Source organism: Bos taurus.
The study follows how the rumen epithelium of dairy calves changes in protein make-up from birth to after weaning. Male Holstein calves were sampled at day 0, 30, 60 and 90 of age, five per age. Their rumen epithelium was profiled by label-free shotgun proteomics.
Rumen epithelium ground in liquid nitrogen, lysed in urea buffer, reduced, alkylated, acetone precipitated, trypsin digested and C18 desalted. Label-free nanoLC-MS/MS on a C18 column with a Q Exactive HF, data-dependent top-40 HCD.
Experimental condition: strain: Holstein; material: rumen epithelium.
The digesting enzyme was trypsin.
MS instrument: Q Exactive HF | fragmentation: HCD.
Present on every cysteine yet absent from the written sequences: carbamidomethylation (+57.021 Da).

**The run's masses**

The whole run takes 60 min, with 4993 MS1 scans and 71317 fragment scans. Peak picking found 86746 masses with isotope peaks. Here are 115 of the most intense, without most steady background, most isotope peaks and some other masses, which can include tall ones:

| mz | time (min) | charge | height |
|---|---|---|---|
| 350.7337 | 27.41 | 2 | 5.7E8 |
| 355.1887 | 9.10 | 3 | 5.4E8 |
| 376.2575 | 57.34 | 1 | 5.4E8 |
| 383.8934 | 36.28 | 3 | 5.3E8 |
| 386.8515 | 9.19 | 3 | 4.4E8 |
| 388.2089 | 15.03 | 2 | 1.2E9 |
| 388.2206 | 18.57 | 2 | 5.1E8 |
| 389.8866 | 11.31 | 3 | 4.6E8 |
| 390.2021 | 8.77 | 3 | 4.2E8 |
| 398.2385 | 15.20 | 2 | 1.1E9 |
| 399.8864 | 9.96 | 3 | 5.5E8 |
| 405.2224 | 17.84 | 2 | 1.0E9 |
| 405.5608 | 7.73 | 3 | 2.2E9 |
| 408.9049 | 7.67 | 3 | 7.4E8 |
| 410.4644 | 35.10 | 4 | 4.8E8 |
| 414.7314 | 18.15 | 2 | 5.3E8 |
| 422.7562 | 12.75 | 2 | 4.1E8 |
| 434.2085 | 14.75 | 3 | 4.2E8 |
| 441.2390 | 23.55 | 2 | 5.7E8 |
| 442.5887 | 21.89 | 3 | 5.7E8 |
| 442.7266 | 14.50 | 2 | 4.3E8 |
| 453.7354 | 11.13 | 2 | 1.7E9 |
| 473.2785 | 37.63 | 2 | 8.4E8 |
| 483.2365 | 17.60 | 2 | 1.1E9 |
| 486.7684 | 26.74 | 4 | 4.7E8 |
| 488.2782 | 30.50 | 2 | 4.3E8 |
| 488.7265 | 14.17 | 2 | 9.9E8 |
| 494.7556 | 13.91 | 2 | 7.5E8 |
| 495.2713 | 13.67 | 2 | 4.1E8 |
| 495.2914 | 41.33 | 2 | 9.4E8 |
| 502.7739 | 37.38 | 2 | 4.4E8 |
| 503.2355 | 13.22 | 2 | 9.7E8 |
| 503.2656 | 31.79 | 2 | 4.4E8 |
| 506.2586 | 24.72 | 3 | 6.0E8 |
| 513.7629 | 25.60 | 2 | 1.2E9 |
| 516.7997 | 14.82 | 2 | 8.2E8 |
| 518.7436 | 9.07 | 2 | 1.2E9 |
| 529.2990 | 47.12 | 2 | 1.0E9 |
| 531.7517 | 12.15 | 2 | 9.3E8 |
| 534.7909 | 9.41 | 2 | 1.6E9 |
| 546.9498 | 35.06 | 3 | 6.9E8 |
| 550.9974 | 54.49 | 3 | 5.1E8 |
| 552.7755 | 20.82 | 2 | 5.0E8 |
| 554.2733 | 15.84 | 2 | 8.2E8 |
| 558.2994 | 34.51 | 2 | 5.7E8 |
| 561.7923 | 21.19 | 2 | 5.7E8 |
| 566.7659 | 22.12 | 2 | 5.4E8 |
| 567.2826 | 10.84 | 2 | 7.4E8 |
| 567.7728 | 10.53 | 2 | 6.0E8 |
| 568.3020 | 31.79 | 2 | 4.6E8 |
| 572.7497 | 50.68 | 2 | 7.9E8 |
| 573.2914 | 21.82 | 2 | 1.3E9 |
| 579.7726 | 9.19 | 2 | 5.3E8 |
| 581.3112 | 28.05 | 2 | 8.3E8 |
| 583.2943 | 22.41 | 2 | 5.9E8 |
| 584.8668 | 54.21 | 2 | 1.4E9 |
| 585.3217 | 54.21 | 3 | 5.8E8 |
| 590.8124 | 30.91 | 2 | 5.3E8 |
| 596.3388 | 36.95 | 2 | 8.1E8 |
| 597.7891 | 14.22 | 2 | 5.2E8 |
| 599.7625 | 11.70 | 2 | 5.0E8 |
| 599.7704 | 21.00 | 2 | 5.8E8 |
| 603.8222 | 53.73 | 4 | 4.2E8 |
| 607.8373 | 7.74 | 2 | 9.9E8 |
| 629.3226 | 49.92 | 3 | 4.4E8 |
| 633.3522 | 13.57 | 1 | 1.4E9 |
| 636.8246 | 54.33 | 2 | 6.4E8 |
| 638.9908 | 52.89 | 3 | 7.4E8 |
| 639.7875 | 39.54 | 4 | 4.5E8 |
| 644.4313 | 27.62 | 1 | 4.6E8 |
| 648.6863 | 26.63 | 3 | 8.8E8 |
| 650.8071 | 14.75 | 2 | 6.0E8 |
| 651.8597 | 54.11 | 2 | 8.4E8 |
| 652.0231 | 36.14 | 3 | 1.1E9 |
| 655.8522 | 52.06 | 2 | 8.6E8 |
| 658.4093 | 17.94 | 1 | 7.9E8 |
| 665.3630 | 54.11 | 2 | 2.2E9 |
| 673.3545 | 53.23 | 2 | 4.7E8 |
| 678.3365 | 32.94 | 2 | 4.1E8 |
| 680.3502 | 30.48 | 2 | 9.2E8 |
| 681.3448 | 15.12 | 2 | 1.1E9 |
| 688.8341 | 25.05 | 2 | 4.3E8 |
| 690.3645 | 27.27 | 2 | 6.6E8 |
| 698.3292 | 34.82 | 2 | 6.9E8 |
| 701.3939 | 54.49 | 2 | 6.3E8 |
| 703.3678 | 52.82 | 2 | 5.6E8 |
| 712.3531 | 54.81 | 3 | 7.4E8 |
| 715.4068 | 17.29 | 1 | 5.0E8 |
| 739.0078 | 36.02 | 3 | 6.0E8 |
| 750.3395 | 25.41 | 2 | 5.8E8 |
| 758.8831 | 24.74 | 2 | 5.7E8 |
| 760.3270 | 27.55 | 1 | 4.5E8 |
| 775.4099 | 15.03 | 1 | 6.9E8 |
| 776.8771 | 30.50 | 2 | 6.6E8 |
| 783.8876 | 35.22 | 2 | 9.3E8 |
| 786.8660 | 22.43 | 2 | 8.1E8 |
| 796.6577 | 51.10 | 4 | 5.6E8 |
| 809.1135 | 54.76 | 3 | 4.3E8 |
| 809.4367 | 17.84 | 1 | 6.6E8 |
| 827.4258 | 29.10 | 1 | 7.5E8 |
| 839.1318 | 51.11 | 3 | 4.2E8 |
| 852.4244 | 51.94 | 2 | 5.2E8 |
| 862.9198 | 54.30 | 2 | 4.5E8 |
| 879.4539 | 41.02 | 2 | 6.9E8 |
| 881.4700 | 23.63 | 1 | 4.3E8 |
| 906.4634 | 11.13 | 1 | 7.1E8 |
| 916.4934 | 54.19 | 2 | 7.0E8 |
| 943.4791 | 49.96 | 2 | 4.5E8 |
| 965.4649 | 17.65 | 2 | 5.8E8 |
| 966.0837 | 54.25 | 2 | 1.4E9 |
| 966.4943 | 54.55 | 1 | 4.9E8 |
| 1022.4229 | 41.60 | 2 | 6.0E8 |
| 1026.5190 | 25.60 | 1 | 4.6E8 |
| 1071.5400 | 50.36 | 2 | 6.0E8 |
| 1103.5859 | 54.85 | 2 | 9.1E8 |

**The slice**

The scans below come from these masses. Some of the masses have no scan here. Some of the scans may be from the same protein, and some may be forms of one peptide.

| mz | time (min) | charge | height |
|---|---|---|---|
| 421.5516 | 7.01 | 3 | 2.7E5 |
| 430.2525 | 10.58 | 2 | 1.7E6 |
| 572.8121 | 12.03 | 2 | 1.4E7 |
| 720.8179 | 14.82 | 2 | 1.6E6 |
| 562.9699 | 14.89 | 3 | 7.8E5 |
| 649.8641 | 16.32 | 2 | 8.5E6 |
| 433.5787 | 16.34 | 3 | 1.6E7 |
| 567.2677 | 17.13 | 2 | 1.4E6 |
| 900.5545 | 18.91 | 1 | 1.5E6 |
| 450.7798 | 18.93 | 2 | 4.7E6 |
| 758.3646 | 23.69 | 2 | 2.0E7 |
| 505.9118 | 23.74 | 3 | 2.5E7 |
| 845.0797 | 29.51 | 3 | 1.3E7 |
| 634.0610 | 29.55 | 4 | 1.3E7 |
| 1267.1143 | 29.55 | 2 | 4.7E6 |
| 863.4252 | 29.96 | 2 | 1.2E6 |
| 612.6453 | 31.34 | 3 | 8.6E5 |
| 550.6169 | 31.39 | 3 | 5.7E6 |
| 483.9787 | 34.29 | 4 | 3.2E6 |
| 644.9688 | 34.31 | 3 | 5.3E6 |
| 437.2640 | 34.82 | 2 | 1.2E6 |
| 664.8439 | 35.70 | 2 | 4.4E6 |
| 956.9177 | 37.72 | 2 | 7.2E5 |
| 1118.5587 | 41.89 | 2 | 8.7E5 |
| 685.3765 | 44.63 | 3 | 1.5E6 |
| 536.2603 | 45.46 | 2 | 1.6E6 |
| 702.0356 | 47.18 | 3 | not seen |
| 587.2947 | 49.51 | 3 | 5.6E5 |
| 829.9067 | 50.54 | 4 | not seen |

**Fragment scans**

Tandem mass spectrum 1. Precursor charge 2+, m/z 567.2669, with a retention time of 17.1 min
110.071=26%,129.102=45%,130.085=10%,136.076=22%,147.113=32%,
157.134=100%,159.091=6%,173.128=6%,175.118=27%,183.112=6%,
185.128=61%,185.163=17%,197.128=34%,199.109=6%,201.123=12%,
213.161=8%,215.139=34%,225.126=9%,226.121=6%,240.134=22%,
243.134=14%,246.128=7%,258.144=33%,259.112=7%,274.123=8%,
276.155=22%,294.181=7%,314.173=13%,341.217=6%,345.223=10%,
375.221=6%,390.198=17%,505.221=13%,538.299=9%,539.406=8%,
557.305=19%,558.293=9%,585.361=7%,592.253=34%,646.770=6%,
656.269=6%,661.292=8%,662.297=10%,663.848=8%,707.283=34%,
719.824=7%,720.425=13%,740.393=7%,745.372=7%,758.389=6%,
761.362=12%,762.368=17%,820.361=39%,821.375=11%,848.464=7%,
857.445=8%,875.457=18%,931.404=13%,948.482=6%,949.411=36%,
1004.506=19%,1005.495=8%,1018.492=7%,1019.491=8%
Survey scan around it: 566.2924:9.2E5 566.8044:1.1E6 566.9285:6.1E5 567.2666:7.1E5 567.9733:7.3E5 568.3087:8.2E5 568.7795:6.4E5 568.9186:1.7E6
Putative IDs:
#1 ALELDSN[Deamidated]NEK (probable)
#2 ALELDSNN[Deamidated]EK (unlikely)
Positional isomers that this scan does not fully resolve.
From: Peptidyl-prolyl cis-trans isomerase FKBP4 (FKBP4, Q9TRY0)
Fragment assignments (top candidate): y1+ at 147.113, y2+ at 276.155, y3+ at 390.198, y4+ at 505.221, y5+ at 592.253, y6+ at 707.283, y7+ at 820.361, y8+ at 949.411, b2+ at 185.128, b3+ at 314.173, y1-H2O+ at 129.102, y1-NH3+ at 130.085, y2-H2O+ at 258.144, y8-H2O+ at 931.404, a2+ at 157.134, internal LE-CO at 215.139, internal LE at 243.134

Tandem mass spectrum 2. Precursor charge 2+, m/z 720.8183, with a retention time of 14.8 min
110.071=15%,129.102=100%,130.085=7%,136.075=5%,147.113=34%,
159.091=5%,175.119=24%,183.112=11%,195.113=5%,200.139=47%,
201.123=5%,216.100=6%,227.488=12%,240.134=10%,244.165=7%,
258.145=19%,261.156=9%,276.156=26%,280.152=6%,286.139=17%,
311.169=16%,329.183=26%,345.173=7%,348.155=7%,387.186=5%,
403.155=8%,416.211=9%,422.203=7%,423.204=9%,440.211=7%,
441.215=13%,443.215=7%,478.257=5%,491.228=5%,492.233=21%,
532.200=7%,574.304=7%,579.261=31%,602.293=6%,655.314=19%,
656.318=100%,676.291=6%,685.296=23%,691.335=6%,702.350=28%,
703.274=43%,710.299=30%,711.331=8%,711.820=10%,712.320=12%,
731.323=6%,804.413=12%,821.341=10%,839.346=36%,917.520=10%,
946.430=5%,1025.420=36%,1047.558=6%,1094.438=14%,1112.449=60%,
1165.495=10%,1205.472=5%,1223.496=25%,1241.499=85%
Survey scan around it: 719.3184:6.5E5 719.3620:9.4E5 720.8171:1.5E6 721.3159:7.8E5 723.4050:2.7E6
Putative IDs:
#1 AKESWEMSSEEK (confident)
From: Peptidyl-prolyl cis-trans isomerase FKBP4 (FKBP4, Q9TRY0)
Fragment assignments: y1+ at 147.113, y2+ at 276.156, y4+ at 492.233, y5+ at 579.261, y6+ at 710.299, y7+ at 839.346, y8+ at 1025.420, y9+ at 1112.449, y10+ at 1241.499, y11++ at 685.296, b2+ at 200.139, b3+ at 329.183, b4+ at 416.211, b5+ at 602.293, b6+ at 731.323, b10+ at 1165.495, y1-H2O+ at 129.102, y1-NH3+ at 130.085, y2-H2O+ at 258.145, y3-H2O+ at 387.186, y7-H2O+ at 821.341, y9-H2O+ at 1094.438, y10-H2O+ at 1223.496, y11-H2O++ at 676.291, b2-NH3+ at 183.112, b3-H2O+ at 311.169, parent-H2O++ at 711.820, parent-NH3++ at 712.320, internal ESWE at 532.200, W immonium at 159.091

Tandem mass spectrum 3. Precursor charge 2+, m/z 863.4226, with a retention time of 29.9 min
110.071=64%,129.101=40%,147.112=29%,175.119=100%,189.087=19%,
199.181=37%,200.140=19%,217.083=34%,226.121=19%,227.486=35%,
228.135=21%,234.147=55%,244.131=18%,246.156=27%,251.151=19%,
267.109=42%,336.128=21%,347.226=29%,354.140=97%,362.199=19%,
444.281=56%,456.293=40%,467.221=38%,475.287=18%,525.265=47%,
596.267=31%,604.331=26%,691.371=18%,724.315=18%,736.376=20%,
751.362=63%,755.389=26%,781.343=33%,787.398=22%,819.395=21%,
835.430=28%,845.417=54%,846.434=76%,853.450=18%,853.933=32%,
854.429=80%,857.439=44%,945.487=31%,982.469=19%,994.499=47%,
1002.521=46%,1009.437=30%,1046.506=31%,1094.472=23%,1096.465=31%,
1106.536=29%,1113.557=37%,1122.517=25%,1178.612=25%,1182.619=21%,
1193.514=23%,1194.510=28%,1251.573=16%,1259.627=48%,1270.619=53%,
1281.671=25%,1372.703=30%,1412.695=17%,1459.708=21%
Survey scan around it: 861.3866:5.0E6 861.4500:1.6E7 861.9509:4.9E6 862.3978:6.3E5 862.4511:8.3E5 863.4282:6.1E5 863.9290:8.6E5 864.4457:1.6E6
Putative IDs:
#1 SEHLEQGPMIEQLSK (confident)
From: Large ribosomal subunit protein mL42 (MRPL42, P82927)
Fragment assignments: y1+ at 147.112, y2+ at 234.147, y3+ at 347.226, y4+ at 475.287, y5+ at 604.331, y9+ at 1002.521, y11+ at 1259.627, y12+ at 1372.703, y13++ at 755.389, b2+ at 217.083, b3+ at 354.140, b4+ at 467.221, b5+ at 596.267, b6+ at 724.315, b7+ at 781.343, b9+ at 1009.437, b10+ at 1122.517, b11+ at 1251.573, y1-H2O+ at 129.101, y10-NH3+ at 1113.557, b3-H2O+ at 336.128, a2+ at 189.087, parent-H2O++ at 854.429, H immonium at 110.071

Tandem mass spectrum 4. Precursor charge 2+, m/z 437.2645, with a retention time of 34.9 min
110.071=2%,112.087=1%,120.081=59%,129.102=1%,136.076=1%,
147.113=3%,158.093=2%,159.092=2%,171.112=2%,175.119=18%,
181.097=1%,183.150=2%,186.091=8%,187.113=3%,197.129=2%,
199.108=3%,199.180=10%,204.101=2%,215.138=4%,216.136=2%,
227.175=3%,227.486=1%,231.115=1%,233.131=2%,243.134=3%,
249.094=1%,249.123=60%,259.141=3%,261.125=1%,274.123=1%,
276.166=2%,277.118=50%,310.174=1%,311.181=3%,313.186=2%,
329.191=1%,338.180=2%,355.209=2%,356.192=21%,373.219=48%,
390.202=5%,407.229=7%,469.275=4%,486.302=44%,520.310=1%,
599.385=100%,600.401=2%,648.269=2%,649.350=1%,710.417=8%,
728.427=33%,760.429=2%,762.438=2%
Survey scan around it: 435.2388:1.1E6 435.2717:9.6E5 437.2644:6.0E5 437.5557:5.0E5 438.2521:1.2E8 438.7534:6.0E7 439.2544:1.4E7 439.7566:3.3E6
Putative IDs:
#1 LCLQVLK (possible)
#2 IEKVQTR (unlikely)
The evidence is split between these peptides.
From: Ral GTPase activating protein non-catalytic subunit beta (RALGAPB, A0A3Q1MVU0), if the peptide is right
Fragment assignments (top candidate): y1+ at 147.113, y5+ at 600.401, y6+ at 760.429, b2+ at 274.123, y1-H2O+ at 129.102

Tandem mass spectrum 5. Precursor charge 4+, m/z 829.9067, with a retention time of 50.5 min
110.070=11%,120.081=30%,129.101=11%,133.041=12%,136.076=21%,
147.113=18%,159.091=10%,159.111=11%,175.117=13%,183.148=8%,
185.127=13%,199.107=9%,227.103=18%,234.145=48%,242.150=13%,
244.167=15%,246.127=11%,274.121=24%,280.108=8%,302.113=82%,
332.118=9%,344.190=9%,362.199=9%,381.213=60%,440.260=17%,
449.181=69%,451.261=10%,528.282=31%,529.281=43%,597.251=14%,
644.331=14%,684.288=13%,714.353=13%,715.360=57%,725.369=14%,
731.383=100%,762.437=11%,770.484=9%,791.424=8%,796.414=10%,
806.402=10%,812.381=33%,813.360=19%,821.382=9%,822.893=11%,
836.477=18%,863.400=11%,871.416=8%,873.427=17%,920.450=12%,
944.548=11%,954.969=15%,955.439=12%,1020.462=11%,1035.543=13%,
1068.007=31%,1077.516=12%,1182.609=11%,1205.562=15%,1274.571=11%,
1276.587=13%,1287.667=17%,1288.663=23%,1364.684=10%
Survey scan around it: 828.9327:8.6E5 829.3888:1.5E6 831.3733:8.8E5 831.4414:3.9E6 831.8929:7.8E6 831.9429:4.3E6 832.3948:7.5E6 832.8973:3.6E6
Putative IDs:
#1 IIHSPLTICFPEYTGANKYDEAASYIQSK (probable)
From: Guanine nucleotide-binding protein G(i) subunit alpha-2 (GNAI2, F6RQC9)
Fragment assignments: y1+ at 147.113, y2+ at 234.145, y3+ at 362.199, y6+ at 725.369, y7+ at 796.414, y11+ at 1274.571, y15++ at 822.893, y16++ at 873.427, y17++ at 954.969, y19++ at 1068.007, b4+ at 451.261, b7+ at 762.437, b9+ at 1035.543, b10+ at 1182.609, y1-H2O+ at 129.101, y3-H2O+ at 344.190, H immonium at 110.070, F immonium at 120.081, C(cam) immonium at 133.041, Y immonium at 136.076

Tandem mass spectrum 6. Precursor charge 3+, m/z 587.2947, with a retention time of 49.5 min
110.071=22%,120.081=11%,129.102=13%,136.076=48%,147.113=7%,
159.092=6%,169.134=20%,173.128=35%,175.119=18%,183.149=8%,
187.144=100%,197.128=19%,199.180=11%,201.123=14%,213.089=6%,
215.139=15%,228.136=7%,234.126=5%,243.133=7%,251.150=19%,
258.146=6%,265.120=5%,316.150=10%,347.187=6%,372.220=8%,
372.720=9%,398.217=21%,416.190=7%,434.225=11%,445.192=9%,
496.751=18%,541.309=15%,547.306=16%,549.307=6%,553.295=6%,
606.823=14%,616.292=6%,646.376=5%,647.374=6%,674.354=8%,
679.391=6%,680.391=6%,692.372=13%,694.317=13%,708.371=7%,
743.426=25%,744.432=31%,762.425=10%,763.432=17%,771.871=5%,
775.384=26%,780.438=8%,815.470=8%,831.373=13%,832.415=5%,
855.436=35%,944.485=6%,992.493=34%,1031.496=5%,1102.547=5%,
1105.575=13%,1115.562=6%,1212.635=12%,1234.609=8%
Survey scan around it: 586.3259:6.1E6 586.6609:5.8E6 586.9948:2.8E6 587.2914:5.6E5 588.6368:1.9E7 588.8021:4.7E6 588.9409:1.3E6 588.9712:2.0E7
Putative IDs:
#1 SLQSLEASLHAMESTR (probable)
From: Structural maintenance of chromosomes protein 3 (SMC3, O97594)
Fragment assignments: y1+ at 175.119, y6+ at 694.317, y7+ at 831.373, y7++ at 416.190, y9+ at 1031.496, y10+ at 1102.547, y11++ at 616.292, b2+ at 201.123, y14-NH3++ at 771.871, a2+ at 173.128, H immonium at 110.071
Another precursor seems to contribute: IHFPLATYAPVISAEK, 3+, precursor 586.33. Ions: y1+ at 147.113, b2+ at 251.150, b3+ at 398.217, y4+ at 434.225, y5+ at 547.306, y6+ at 646.376, b6+ at 679.391, y7+ at 743.426, b7+ at 780.438

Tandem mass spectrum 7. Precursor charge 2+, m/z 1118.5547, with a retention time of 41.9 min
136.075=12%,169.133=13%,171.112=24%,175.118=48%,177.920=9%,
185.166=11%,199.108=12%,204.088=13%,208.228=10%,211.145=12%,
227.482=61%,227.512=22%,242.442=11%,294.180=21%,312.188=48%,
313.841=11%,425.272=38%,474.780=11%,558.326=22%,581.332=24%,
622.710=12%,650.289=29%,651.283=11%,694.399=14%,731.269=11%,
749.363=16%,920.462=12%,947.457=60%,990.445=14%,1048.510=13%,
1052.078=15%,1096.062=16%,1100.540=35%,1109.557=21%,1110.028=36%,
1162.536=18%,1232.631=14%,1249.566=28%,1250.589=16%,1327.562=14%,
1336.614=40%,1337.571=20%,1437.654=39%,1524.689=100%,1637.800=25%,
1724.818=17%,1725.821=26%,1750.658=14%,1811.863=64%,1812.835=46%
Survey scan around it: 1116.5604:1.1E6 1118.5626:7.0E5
Putative IDs:
#1 TPLLSSLSTSSNTPTVTCVDR (confident)
From: Receptor protein-tyrosine kinase (EGFR, A0A3Q1MHB0)
Fragment assignments: y1+ at 175.118, y5+ at 650.289, y6+ at 749.363, y8+ at 947.457, y9+ at 1048.510, y10+ at 1162.536, y11+ at 1249.566, y12+ at 1336.614, y13+ at 1437.654, y14+ at 1524.689, y15+ at 1637.800, y16+ at 1724.818, y17+ at 1811.863, b2+ at 199.108, b3+ at 312.188, b4+ at 425.272, b3-H2O+ at 294.180, b6-H2O+ at 581.332, a2+ at 171.112, parent-H2O++ at 1109.557, parent-NH3++ at 1110.028, internal PL at 211.145, y16+ isotope at 1725.821

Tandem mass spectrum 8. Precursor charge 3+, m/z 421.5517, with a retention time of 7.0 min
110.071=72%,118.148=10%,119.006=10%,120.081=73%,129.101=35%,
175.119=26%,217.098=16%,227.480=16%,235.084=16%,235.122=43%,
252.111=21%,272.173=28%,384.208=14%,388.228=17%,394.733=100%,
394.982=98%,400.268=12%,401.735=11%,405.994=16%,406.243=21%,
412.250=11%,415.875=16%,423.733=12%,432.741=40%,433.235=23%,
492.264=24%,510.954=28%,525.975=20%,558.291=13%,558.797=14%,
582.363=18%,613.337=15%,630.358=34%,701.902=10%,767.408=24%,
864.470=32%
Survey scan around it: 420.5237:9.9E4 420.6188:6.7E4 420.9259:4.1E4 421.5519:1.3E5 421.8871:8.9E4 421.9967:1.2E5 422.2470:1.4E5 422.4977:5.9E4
Putative IDs:
#1 FNHPHTEKPR (confident)
From: Kelch domain-containing protein 2 (KLHDC2, Q5E9A7)
Fragment assignments: y1+ at 175.119, y2+ at 272.173, y3+ at 400.268, y5+ at 630.358, y6+ at 767.408, y6++ at 384.208, y7+ at 864.470, y7++ at 432.741, y9++ at 558.291, y5-NH3+ at 613.337, y7-H2O++ at 423.733, y8-H2O++ at 492.264, parent-NH3+++ at 415.875, internal NH at 252.111, H immonium at 110.071, F immonium at 120.081, y9++ isotope at 558.797

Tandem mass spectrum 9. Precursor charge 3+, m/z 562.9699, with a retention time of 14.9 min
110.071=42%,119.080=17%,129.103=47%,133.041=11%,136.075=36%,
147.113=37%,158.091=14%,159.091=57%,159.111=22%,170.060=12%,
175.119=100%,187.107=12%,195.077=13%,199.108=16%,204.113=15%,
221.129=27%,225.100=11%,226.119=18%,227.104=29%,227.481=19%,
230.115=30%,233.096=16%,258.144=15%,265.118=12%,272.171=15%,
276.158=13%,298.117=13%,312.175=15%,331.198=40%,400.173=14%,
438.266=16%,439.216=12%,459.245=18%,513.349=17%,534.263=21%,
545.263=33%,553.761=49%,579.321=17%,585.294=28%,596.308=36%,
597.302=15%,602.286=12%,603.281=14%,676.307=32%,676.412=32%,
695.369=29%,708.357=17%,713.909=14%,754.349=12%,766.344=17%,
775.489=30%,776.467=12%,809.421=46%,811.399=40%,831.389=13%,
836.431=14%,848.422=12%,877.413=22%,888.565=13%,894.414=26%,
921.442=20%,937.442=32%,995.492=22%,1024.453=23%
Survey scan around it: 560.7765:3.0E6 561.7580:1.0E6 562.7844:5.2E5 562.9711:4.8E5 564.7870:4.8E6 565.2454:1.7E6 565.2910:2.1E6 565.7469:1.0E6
Putative IDs:
#1 MEKGEHSIVYLKPR (confident)
From: Peptidyl-prolyl cis-trans isomerase FKBP4 (FKBP4, Q9TRY0)
Fragment assignments: y1+ at 175.119, y2+ at 272.171, y4+ at 513.349, y5+ at 676.412, y7+ at 888.565, y12++ at 713.909, b7++ at 400.173, y1-NH3+ at 158.091, b8-H2O+ at 894.414, a2+ at 233.096, H immonium at 110.071, Y immonium at 136.075

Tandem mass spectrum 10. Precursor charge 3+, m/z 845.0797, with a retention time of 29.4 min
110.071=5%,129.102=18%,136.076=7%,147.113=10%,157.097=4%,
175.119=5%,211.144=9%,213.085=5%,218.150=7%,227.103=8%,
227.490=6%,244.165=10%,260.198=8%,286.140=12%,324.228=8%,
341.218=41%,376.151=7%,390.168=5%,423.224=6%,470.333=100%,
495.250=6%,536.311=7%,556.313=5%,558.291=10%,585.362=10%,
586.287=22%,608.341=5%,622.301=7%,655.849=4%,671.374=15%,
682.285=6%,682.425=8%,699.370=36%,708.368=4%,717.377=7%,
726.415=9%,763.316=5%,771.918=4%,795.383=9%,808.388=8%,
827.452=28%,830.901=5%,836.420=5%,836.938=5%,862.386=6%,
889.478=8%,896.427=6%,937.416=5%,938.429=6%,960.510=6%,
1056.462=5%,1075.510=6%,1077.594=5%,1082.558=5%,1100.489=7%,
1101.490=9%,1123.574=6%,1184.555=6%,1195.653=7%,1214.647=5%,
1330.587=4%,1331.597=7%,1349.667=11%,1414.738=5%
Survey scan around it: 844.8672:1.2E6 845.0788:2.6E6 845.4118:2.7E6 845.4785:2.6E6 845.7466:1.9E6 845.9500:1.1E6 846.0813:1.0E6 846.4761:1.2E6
Putative IDs:
#1 VGEVCHITCKPEYAYGLAGSPPK (confident)
From: Peptidyl-prolyl cis-trans isomerase FKBP4 (FKBP4, Q9TRY0)
Fragment assignments: y1+ at 147.113, y2+ at 244.165, y3+ at 341.218, y6+ at 556.313, y8+ at 726.415, y9+ at 889.478, y10+ at 960.510, y11+ at 1123.574, y13+ at 1349.667, b2+ at 157.097, b3+ at 286.140, b7+ at 795.383, b8+ at 896.427, b9+ at 1056.462, b10+ at 1184.555, a2+ at 129.102, internal PEY at 390.168, H immonium at 110.071, Y immonium at 136.076
Another precursor seems to contribute: ETQTEYEWSVDSSK, 2+, precursor 844.87. Ions: y6+ at 622.301, y7+ at 808.388, y9+ at 1100.489, y11+ at 1330.587

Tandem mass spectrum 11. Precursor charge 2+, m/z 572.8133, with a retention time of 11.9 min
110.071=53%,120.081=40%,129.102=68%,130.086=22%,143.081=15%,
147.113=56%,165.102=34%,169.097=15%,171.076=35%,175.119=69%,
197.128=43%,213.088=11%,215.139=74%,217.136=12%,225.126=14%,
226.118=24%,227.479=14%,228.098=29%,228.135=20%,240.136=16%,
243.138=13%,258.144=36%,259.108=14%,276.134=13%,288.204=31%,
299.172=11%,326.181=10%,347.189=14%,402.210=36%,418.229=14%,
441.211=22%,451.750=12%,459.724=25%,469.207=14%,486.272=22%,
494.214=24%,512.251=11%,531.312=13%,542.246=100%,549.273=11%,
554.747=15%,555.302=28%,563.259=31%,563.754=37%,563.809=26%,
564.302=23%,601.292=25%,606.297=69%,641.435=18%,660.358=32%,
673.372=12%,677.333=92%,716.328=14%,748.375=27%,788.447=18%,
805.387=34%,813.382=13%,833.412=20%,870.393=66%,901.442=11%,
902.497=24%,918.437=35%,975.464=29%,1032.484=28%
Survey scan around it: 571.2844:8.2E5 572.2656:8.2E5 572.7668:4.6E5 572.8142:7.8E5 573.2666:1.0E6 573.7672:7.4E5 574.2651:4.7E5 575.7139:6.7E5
Putative IDs:
#1 ELNKELAAEK (confident)
From: Ribosome binding protein 1 (RRBP1, F1MDC1)
Fragment assignments: y1+ at 147.113, y3+ at 347.189, y4+ at 418.229, y5+ at 531.312, y6+ at 660.358, y7+ at 788.447, y8+ at 902.497, y8++ at 451.750, b2+ at 243.138, y1-H2O+ at 129.102, y1-NH3+ at 130.086, y2-H2O+ at 258.144, b2-H2O+ at 225.126, a2+ at 215.139, parent-H2O++ at 563.809, parent-NH3++ at 564.302

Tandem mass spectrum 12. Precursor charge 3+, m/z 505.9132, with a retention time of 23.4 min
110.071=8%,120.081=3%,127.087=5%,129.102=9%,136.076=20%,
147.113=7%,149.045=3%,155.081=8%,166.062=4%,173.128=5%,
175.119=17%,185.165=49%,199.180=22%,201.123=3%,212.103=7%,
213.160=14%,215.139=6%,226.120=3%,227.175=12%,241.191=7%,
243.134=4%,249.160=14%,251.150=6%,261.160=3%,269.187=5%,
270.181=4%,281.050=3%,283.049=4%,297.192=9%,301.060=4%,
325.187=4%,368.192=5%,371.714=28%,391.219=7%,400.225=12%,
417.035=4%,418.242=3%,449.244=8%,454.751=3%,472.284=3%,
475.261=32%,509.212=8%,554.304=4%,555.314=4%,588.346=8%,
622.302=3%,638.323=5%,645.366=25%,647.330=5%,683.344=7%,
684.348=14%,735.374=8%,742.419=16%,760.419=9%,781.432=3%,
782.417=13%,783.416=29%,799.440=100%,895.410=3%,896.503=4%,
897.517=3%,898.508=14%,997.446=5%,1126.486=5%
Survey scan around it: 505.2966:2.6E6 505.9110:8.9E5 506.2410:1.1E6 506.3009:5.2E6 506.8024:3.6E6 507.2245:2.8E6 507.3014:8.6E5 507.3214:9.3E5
Putative IDs:
#1 YLIEEDEDAYKK (probable)
From: Large ribosomal subunit protein uL18 (RPL5, Q58DW5)
Fragment assignments: y1+ at 147.113, y8+ at 997.446, y9+ at 1126.486, y1-H2O+ at 129.102, y6-H2O+ at 735.374, y6-H2O++ at 368.192, a2+ at 249.160, Y immonium at 136.076

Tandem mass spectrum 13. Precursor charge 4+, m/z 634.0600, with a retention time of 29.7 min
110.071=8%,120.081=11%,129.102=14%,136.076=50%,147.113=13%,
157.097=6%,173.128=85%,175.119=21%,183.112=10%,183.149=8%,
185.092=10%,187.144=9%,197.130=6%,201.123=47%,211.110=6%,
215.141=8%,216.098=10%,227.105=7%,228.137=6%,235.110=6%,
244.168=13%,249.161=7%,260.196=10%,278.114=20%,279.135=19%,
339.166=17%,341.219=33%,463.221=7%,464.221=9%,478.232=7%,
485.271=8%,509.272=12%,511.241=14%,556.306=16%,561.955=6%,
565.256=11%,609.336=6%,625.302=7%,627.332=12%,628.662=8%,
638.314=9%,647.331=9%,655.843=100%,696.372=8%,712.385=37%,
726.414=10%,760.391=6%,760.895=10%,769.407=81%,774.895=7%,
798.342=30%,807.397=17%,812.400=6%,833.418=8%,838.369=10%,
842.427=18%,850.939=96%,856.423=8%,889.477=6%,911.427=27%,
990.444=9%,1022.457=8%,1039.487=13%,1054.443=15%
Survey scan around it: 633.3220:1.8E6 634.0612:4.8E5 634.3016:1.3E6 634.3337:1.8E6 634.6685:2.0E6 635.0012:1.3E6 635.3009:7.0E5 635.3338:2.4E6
The same neutral mass as scan 10, in a different charge state and at about the same time. Shared peaks include that scan's b2+, y1+, y2+, y3+, y6+, y8+ and y9+.
Putative IDs:
#1 VGEVCHITCKPEYAYGLAGSPPK (probable)
From: Peptidyl-prolyl cis-trans isomerase FKBP4 (FKBP4, Q9TRY0)
Fragment assignments: y1+ at 147.113, y2+ at 244.168, y3+ at 341.219, y5+ at 485.271, y6+ at 556.306, y8+ at 726.414, y9+ at 889.477, b2+ at 157.097, a2+ at 129.102, H immonium at 110.071, Y immonium at 136.076

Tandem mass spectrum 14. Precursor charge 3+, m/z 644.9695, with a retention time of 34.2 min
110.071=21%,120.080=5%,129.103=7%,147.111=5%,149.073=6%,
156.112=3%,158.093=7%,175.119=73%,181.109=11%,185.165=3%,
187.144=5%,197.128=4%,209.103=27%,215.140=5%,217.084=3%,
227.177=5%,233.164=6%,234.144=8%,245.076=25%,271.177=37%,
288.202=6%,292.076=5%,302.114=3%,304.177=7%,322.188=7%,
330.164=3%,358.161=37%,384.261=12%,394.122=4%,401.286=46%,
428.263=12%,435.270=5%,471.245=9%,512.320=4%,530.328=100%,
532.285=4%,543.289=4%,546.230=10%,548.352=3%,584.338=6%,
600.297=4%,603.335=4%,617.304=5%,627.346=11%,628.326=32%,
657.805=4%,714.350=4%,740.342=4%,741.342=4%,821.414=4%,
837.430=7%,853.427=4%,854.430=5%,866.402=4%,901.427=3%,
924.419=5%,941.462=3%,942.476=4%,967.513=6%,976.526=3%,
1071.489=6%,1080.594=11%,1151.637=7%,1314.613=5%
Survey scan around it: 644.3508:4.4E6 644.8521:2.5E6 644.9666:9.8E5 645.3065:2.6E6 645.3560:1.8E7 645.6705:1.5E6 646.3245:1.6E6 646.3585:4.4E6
Putative IDs:
#1 MCTLIDKFDEHDGPVR (confident)
From: Coatomer subunit alpha (COPA, Q27954)
Fragment assignments: y1+ at 175.119, y4+ at 428.263, y5+ at 543.289, y8+ at 924.419, y9+ at 1071.489, y10++ at 600.297, y11+ at 1314.613, y11++ at 657.805, y12++ at 714.350, y14++ at 821.414, y15++ at 901.427, b2+ at 292.076, y1-NH3+ at 158.093, H immonium at 110.071, F immonium at 120.080
Another precursor seems to contribute: HALIIYDDLSK, 2+, precursor 644.35. Ions: y1+ at 147.111, b2+ at 209.103, y2+ at 234.144, b3+ at 322.188, b4+ at 435.270, b5+ at 548.352, y6+ at 740.342, y7+ at 853.427

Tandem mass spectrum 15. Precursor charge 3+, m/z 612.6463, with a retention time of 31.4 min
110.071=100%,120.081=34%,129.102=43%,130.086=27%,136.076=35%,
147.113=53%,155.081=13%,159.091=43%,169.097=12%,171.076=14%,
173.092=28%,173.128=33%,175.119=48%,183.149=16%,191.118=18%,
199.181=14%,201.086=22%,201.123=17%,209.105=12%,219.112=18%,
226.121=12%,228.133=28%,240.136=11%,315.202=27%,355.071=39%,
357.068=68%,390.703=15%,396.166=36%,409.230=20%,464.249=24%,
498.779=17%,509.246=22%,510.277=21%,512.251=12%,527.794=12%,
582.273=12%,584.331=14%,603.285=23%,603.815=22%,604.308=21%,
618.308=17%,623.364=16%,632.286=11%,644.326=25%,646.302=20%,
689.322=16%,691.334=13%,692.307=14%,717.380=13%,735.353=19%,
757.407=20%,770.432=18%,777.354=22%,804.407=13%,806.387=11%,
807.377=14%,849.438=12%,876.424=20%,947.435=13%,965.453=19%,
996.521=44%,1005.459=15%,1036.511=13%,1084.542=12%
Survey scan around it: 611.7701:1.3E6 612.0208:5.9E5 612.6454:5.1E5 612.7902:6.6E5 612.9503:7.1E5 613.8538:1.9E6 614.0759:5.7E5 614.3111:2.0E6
Putative IDs:
#1 AHPQEEATTLLEEAPAK with an M+1 precursor (likely)
From: SH3 domain containing 21 (SH3D21, F1MWB6), if the peptide is right
Fragment assignments: y1+ at 147.113, y3+ at 315.202, y6+ at 644.326, y7+ at 757.407, b2+ at 209.105, b6+ at 692.307, y1-H2O+ at 129.102, y1-NH3+ at 130.086, y2-NH3+ at 201.123, y10-H2O++ at 527.794, b9-H2O+ at 947.435, internal APA at 240.136, H immonium at 110.071

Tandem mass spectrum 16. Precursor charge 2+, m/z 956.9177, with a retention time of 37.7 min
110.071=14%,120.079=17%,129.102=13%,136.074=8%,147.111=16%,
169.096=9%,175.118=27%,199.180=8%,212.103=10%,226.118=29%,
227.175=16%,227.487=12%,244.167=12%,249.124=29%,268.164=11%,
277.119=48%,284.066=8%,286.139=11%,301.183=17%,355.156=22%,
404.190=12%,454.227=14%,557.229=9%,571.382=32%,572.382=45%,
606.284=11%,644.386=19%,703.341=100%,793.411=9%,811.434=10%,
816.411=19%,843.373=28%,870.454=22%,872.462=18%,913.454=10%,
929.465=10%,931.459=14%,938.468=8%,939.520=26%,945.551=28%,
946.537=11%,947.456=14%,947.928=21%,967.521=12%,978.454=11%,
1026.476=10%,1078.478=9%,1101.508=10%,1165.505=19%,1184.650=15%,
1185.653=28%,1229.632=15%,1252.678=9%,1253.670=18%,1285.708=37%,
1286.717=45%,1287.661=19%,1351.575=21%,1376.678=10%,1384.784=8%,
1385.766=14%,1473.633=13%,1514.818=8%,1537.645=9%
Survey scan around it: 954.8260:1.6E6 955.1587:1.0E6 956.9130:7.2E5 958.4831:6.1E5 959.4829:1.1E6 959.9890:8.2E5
Putative IDs:
#1 FEVGEGESM[Oxidation]DLPCGLEK (confident)
From: Peptidyl-prolyl cis-trans isomerase FKBP4 (FKBP4, Q9TRY0)
Fragment assignments: y1+ at 147.111, y5+ at 606.284, y6+ at 703.341, y7+ at 816.411, y8+ at 931.459, y9+ at 1078.478, y10+ at 1165.505, y12+ at 1351.575, y14+ at 1537.645, b2+ at 277.119, y1-H2O+ at 129.102, y8-H2O+ at 913.454, y10-CH4SO+ at 1101.508, y14-CH4SO+ at 1473.633, a2+ at 249.124, parent-H2O++ at 947.928, internal EVG at 286.139, internal PCGLE at 557.229, F immonium at 120.079

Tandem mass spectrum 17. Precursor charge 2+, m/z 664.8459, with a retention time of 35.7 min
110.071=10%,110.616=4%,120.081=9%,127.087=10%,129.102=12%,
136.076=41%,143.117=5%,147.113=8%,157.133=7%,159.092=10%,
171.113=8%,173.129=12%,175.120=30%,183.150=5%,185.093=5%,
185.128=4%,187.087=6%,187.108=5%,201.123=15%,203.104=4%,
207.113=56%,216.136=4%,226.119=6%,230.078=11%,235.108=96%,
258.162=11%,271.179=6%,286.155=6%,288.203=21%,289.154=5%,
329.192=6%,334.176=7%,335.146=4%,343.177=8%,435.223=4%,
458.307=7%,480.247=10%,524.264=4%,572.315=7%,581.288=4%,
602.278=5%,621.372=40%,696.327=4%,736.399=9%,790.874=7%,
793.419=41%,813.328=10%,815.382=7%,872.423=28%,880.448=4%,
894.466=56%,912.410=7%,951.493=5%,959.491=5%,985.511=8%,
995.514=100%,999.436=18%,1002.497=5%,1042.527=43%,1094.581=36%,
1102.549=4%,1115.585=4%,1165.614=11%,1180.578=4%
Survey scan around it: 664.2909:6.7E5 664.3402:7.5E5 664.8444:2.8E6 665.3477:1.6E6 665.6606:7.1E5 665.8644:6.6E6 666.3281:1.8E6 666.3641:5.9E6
Putative IDs:
#1 YAVTTGDYGIIR (confident)
From: Coatomer subunit alpha (COPA, Q27954)
Fragment assignments: y1+ at 175.120, y2+ at 288.203, y4+ at 458.307, y5+ at 621.372, y6+ at 736.399, y7+ at 793.419, y8+ at 894.466, y9+ at 995.514, y10+ at 1094.581, y11+ at 1165.614, b2+ at 235.108, b3+ at 334.176, b4+ at 435.223, y2-NH3+ at 271.179, a2+ at 207.113, internal AV-CO at 143.117, internal AV at 171.113, internal VT-CO at 173.129, internal TT-H2O at 185.093, internal VT at 201.123, internal TT at 203.104, Y immonium at 136.076
Another precursor seems to contribute: GGDVSVCEWYR, 2+, precursor 664.29. Ions: b3+ at 230.078, y3+ at 524.264, y5+ at 813.328, y7+ at 999.436

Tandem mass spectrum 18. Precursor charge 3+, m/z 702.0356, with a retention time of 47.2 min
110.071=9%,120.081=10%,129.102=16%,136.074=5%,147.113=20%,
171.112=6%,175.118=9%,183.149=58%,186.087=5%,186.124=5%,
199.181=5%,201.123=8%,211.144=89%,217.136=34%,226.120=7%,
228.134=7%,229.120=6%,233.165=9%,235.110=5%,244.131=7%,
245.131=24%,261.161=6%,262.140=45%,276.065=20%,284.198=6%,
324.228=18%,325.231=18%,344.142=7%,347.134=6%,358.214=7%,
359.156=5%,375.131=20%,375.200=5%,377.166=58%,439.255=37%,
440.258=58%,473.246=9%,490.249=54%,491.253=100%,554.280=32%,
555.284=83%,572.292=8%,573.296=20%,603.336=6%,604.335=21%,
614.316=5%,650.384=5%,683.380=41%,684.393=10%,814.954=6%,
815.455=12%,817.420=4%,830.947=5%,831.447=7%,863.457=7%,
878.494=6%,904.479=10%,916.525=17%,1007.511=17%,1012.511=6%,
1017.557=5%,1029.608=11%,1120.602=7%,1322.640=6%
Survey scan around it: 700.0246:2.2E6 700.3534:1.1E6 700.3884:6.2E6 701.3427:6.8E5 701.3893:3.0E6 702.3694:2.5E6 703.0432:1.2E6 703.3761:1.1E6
Putative IDs:
#1 MLAQPLKDN[Deamidated]DVEVYNIIK (likely)
From: Serine hydroxymethyltransferase, cytosolic (SHMT1, Q5E9P9), if the peptide is right
Fragment assignments: y1+ at 147.113, y5+ at 650.384, y7+ at 878.494, y11+ at 1322.640, y14++ at 830.947, b2+ at 245.131, b9+ at 1012.511, y1-H2O+ at 129.102, a2+ at 217.136, Y immonium at 136.074, y14++ isotope at 831.447

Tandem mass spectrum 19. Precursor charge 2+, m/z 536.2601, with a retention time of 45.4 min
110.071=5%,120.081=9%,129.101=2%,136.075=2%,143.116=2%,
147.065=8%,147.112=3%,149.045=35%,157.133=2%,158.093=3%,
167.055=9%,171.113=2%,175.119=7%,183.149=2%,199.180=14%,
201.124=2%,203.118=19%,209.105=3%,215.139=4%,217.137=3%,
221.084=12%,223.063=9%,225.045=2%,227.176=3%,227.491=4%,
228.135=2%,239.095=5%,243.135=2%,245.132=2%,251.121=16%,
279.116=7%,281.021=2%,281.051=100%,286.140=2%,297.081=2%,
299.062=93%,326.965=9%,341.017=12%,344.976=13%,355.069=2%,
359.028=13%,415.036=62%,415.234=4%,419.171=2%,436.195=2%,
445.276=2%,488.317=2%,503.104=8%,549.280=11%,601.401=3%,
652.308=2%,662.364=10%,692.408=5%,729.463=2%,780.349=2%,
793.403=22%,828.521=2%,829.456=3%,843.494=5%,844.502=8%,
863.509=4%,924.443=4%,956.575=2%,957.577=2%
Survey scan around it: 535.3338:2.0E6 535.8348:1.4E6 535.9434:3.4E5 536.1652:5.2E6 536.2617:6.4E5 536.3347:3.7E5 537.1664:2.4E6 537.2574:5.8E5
Putative IDs:
#1 FMMILCTR (confident)
From: Annexin A6 (ANXA6, P79134)
Fragment assignments: y1+ at 175.119, y3+ at 436.195, y4+ at 549.280, y5+ at 662.364, y6+ at 793.403, y7+ at 924.443, b2+ at 279.116, y1-NH3+ at 158.093, y3-NH3+ at 419.171, a2+ at 251.121, F immonium at 120.081

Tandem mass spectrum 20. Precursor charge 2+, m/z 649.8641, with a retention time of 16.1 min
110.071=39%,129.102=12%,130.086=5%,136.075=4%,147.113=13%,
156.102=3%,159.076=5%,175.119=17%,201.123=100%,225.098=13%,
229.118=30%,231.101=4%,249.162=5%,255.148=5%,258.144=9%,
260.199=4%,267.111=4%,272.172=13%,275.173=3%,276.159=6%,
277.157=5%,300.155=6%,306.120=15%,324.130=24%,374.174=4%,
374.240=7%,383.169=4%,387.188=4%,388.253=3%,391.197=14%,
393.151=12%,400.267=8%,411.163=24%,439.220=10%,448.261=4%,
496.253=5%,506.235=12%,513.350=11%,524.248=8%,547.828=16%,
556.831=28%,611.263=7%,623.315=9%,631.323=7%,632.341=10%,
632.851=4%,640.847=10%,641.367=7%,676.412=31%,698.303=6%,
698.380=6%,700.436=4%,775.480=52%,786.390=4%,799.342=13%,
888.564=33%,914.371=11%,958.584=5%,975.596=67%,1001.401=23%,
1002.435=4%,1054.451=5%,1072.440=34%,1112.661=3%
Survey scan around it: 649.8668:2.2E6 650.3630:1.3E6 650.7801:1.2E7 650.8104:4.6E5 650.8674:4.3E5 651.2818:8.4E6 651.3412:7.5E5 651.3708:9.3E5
Relative to scan 9, the neutral mass is about 388.17 Da lighter. The peaks in common include scan 9's y1+, y2+, y4+, y5+ and y7+.
Putative IDs:
#1 GEHSIVYLKPR (confident)
From: Peptidyl-prolyl cis-trans isomerase FKBP4 (FKBP4, Q9TRY0)
Fragment assignments: y1+ at 175.119, y2+ at 272.172, y3+ at 400.267, y4+ at 513.350, y5+ at 676.412, y6+ at 775.480, y7+ at 888.564, y8+ at 975.596, y9+ at 1112.661, y9++ at 556.831, b3+ at 324.130, b4+ at 411.163, b5+ at 524.248, b6+ at 623.315, y2-NH3+ at 255.148, y9-H2O++ at 547.828, b3-H2O+ at 306.120, b4-H2O+ at 393.151, b5-H2O+ at 506.235, a2+ at 159.076, a4+ at 383.169, a5+ at 496.253, internal SI at 201.123, internal HS at 225.098, internal EH at 267.111, internal YL at 277.157, H immonium at 110.071, Y immonium at 136.075
Another precursor seems to contribute: DIASDTSGDYEK, 2+, precursor 650.78. Ions: y1+ at 147.113, b2+ at 229.118, b3+ at 300.155, b4+ at 387.188, y3+ at 439.220, y5+ at 611.263, y6+ at 698.303, y7+ at 799.342, y8+ at 914.371, y9+ at 1001.401, y10+ at 1072.440

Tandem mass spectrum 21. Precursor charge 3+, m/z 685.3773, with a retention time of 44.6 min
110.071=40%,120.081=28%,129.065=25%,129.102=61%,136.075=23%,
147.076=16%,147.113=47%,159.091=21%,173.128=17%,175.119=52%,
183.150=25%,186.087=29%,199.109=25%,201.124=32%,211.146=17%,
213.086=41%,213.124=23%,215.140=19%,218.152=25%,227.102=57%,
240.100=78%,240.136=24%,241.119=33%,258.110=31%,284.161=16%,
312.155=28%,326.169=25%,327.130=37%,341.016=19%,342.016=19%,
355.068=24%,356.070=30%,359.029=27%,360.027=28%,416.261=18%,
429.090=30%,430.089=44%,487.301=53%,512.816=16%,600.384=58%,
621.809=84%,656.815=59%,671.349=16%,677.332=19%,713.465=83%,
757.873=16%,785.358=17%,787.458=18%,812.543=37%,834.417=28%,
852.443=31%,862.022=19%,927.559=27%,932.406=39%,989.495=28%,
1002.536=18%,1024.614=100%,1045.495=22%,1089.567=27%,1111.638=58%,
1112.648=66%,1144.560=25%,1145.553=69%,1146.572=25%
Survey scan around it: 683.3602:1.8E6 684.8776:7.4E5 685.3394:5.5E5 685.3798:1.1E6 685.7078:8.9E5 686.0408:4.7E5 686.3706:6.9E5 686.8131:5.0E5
Putative IDs:
#1 EKPAPELSLSSQDLELVAK (probable)
From: DNA fragmentation factor subunit alpha (DFFA, Q0VC37)
Fragment assignments: y1+ at 147.113, y2+ at 218.152, y7+ at 787.458, y9+ at 1002.536, y10+ at 1089.567, b8+ at 852.443, y1-H2O+ at 129.102, y2-NH3+ at 201.124, b2-H2O+ at 240.136, b2-NH3+ at 241.119

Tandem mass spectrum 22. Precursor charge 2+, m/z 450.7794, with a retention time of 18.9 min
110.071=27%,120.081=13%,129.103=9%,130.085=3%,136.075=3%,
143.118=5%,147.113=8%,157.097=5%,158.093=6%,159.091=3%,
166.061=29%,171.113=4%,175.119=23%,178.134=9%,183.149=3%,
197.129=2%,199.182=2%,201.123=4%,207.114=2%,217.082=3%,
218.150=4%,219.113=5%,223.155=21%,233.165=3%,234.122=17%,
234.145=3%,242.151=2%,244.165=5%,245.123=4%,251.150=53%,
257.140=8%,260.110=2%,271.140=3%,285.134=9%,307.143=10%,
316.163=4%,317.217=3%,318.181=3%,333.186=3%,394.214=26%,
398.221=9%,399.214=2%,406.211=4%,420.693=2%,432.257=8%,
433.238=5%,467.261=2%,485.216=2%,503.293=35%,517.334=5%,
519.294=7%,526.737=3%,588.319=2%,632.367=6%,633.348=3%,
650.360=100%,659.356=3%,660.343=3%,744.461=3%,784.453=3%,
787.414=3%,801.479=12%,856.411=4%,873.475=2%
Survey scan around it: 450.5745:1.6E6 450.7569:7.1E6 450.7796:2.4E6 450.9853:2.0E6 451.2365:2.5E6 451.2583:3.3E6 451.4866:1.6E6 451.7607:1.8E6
Putative IDs:
#1 VGNLTVVAK (probable)
From: Aspartate aminotransferase, cytoplasmic (GOT1, P33097)
Fragment assignments: y1+ at 147.113, y2+ at 218.150, y3+ at 317.217, y5+ at 517.334, y7+ at 744.461, y8+ at 801.479, b2+ at 157.097, b3+ at 271.140, y1-NH3+ at 130.085, y2-NH3+ at 201.123, y8-NH3+ at 784.453, b5-H2O+ at 467.261, a2+ at 129.103

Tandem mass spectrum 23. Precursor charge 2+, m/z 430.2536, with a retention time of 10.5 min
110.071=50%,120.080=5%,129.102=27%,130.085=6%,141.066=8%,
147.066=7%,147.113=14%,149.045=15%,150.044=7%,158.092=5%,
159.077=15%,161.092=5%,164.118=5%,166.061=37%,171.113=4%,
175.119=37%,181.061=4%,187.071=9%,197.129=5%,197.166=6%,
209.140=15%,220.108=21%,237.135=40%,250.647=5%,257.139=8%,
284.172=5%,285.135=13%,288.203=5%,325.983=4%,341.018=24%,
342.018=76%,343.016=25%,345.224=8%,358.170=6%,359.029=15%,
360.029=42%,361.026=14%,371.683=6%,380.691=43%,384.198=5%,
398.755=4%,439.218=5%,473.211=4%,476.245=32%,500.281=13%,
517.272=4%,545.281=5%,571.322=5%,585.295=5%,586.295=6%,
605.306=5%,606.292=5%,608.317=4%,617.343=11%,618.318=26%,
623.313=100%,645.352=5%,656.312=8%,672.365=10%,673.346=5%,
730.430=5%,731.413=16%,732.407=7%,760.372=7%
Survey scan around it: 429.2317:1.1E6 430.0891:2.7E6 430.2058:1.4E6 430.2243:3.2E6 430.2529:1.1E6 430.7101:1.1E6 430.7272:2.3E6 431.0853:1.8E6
Putative IDs:
#1 KLTGDLGR (probable)
From: Ribosome binding protein 1 (RRBP1, F1MDC1)
Fragment assignments: y1+ at 175.119, y3+ at 345.224, y5+ at 517.272, y6+ at 618.318, y1-NH3+ at 158.092

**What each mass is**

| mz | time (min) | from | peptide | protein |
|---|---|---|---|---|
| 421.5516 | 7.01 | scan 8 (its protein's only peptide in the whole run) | FNHPHTEKPR | KLHDC2 (rests on one peptide) |
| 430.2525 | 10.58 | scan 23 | KLTGDLGR | RRBP1 |
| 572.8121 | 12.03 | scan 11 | ELNKELAAEK | RRBP1 |
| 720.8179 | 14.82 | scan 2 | AKESWEMSSEEK | FKBP4 |
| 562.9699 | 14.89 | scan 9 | MEKGEHSIVYLKPR | FKBP4 |
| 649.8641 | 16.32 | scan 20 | GEHSIVYLKPR | FKBP4 |
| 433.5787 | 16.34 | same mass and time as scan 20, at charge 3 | GEHSIVYLKPR | FKBP4 |
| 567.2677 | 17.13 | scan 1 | ALELDSN[Deamidated]NEK (site uncertain) | FKBP4 |
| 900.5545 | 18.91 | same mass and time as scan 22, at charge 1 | VGNLTVVAK | GOT1 |
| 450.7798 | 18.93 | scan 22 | VGNLTVVAK | GOT1 |
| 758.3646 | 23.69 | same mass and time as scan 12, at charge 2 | YLIEEDEDAYKK | RPL5 |
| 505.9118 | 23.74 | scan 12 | YLIEEDEDAYKK | RPL5 |
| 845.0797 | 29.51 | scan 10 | VGEVCHITCKPEYAYGLAGSPPK | FKBP4 |
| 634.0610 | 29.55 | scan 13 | VGEVCHITCKPEYAYGLAGSPPK | FKBP4 |
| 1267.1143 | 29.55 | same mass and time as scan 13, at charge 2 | VGEVCHITCKPEYAYGLAGSPPK | FKBP4 |
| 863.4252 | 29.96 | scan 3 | SEHLEQGPMIEQLSK | MRPL42 |
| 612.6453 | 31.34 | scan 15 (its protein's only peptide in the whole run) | AHPQEEATTLLEEAPAK with an M+1 precursor (uncertain) | SH3D21, if the peptide is right (rests on one peptide) |
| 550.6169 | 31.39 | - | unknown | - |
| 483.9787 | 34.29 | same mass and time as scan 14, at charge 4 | MCTLIDKFDEHDGPVR | COPA |
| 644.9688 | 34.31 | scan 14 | MCTLIDKFDEHDGPVR | COPA |
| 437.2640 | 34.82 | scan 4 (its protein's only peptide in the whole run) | LCLQVLK (uncertain) | RALGAPB, if the peptide is right (rests on one peptide) |
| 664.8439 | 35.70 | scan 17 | YAVTTGDYGIIR | COPA |
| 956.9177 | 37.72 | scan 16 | FEVGEGESM[Oxidation]DLPCGLEK | FKBP4 |
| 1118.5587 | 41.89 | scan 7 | TPLLSSLSTSSNTPTVTCVDR | EGFR |
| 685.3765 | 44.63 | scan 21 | EKPAPELSLSSQDLELVAK | DFFA |
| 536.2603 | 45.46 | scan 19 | FMMILCTR | ANXA6 |
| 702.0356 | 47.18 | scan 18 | MLAQPLKDN[Deamidated]DVEVYNIIK (uncertain) | SHMT1, if the peptide is right |
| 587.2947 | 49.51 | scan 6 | SLQSLEASLHAMESTR | SMC3 |
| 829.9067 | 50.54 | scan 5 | IIHSPLTICFPEYTGANKYDEAASYIQSK | GNAI2 |

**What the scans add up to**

- Scans 1, 2, 9, 10, 13, 16 and 20: 6 peptides of Peptidyl-prolyl cis-trans isomerase FKBP4 (FKBP4, Q9TRY0). These scans cover residues 99-121, 190-206, 211-224, 255-266 and 345-354 of its 459 residues.
- Scans 11 and 23: 2 peptides of Ribosome binding protein 1 (RRBP1, F1MDC1). These scans cover residues 877-886 and 1500-1507 of its 1551 residues.
- Scans 14 and 17: 2 peptides of Coatomer subunit alpha (COPA, Q27954). These scans cover residues 40-55 and 551-562 of its 1224 residues.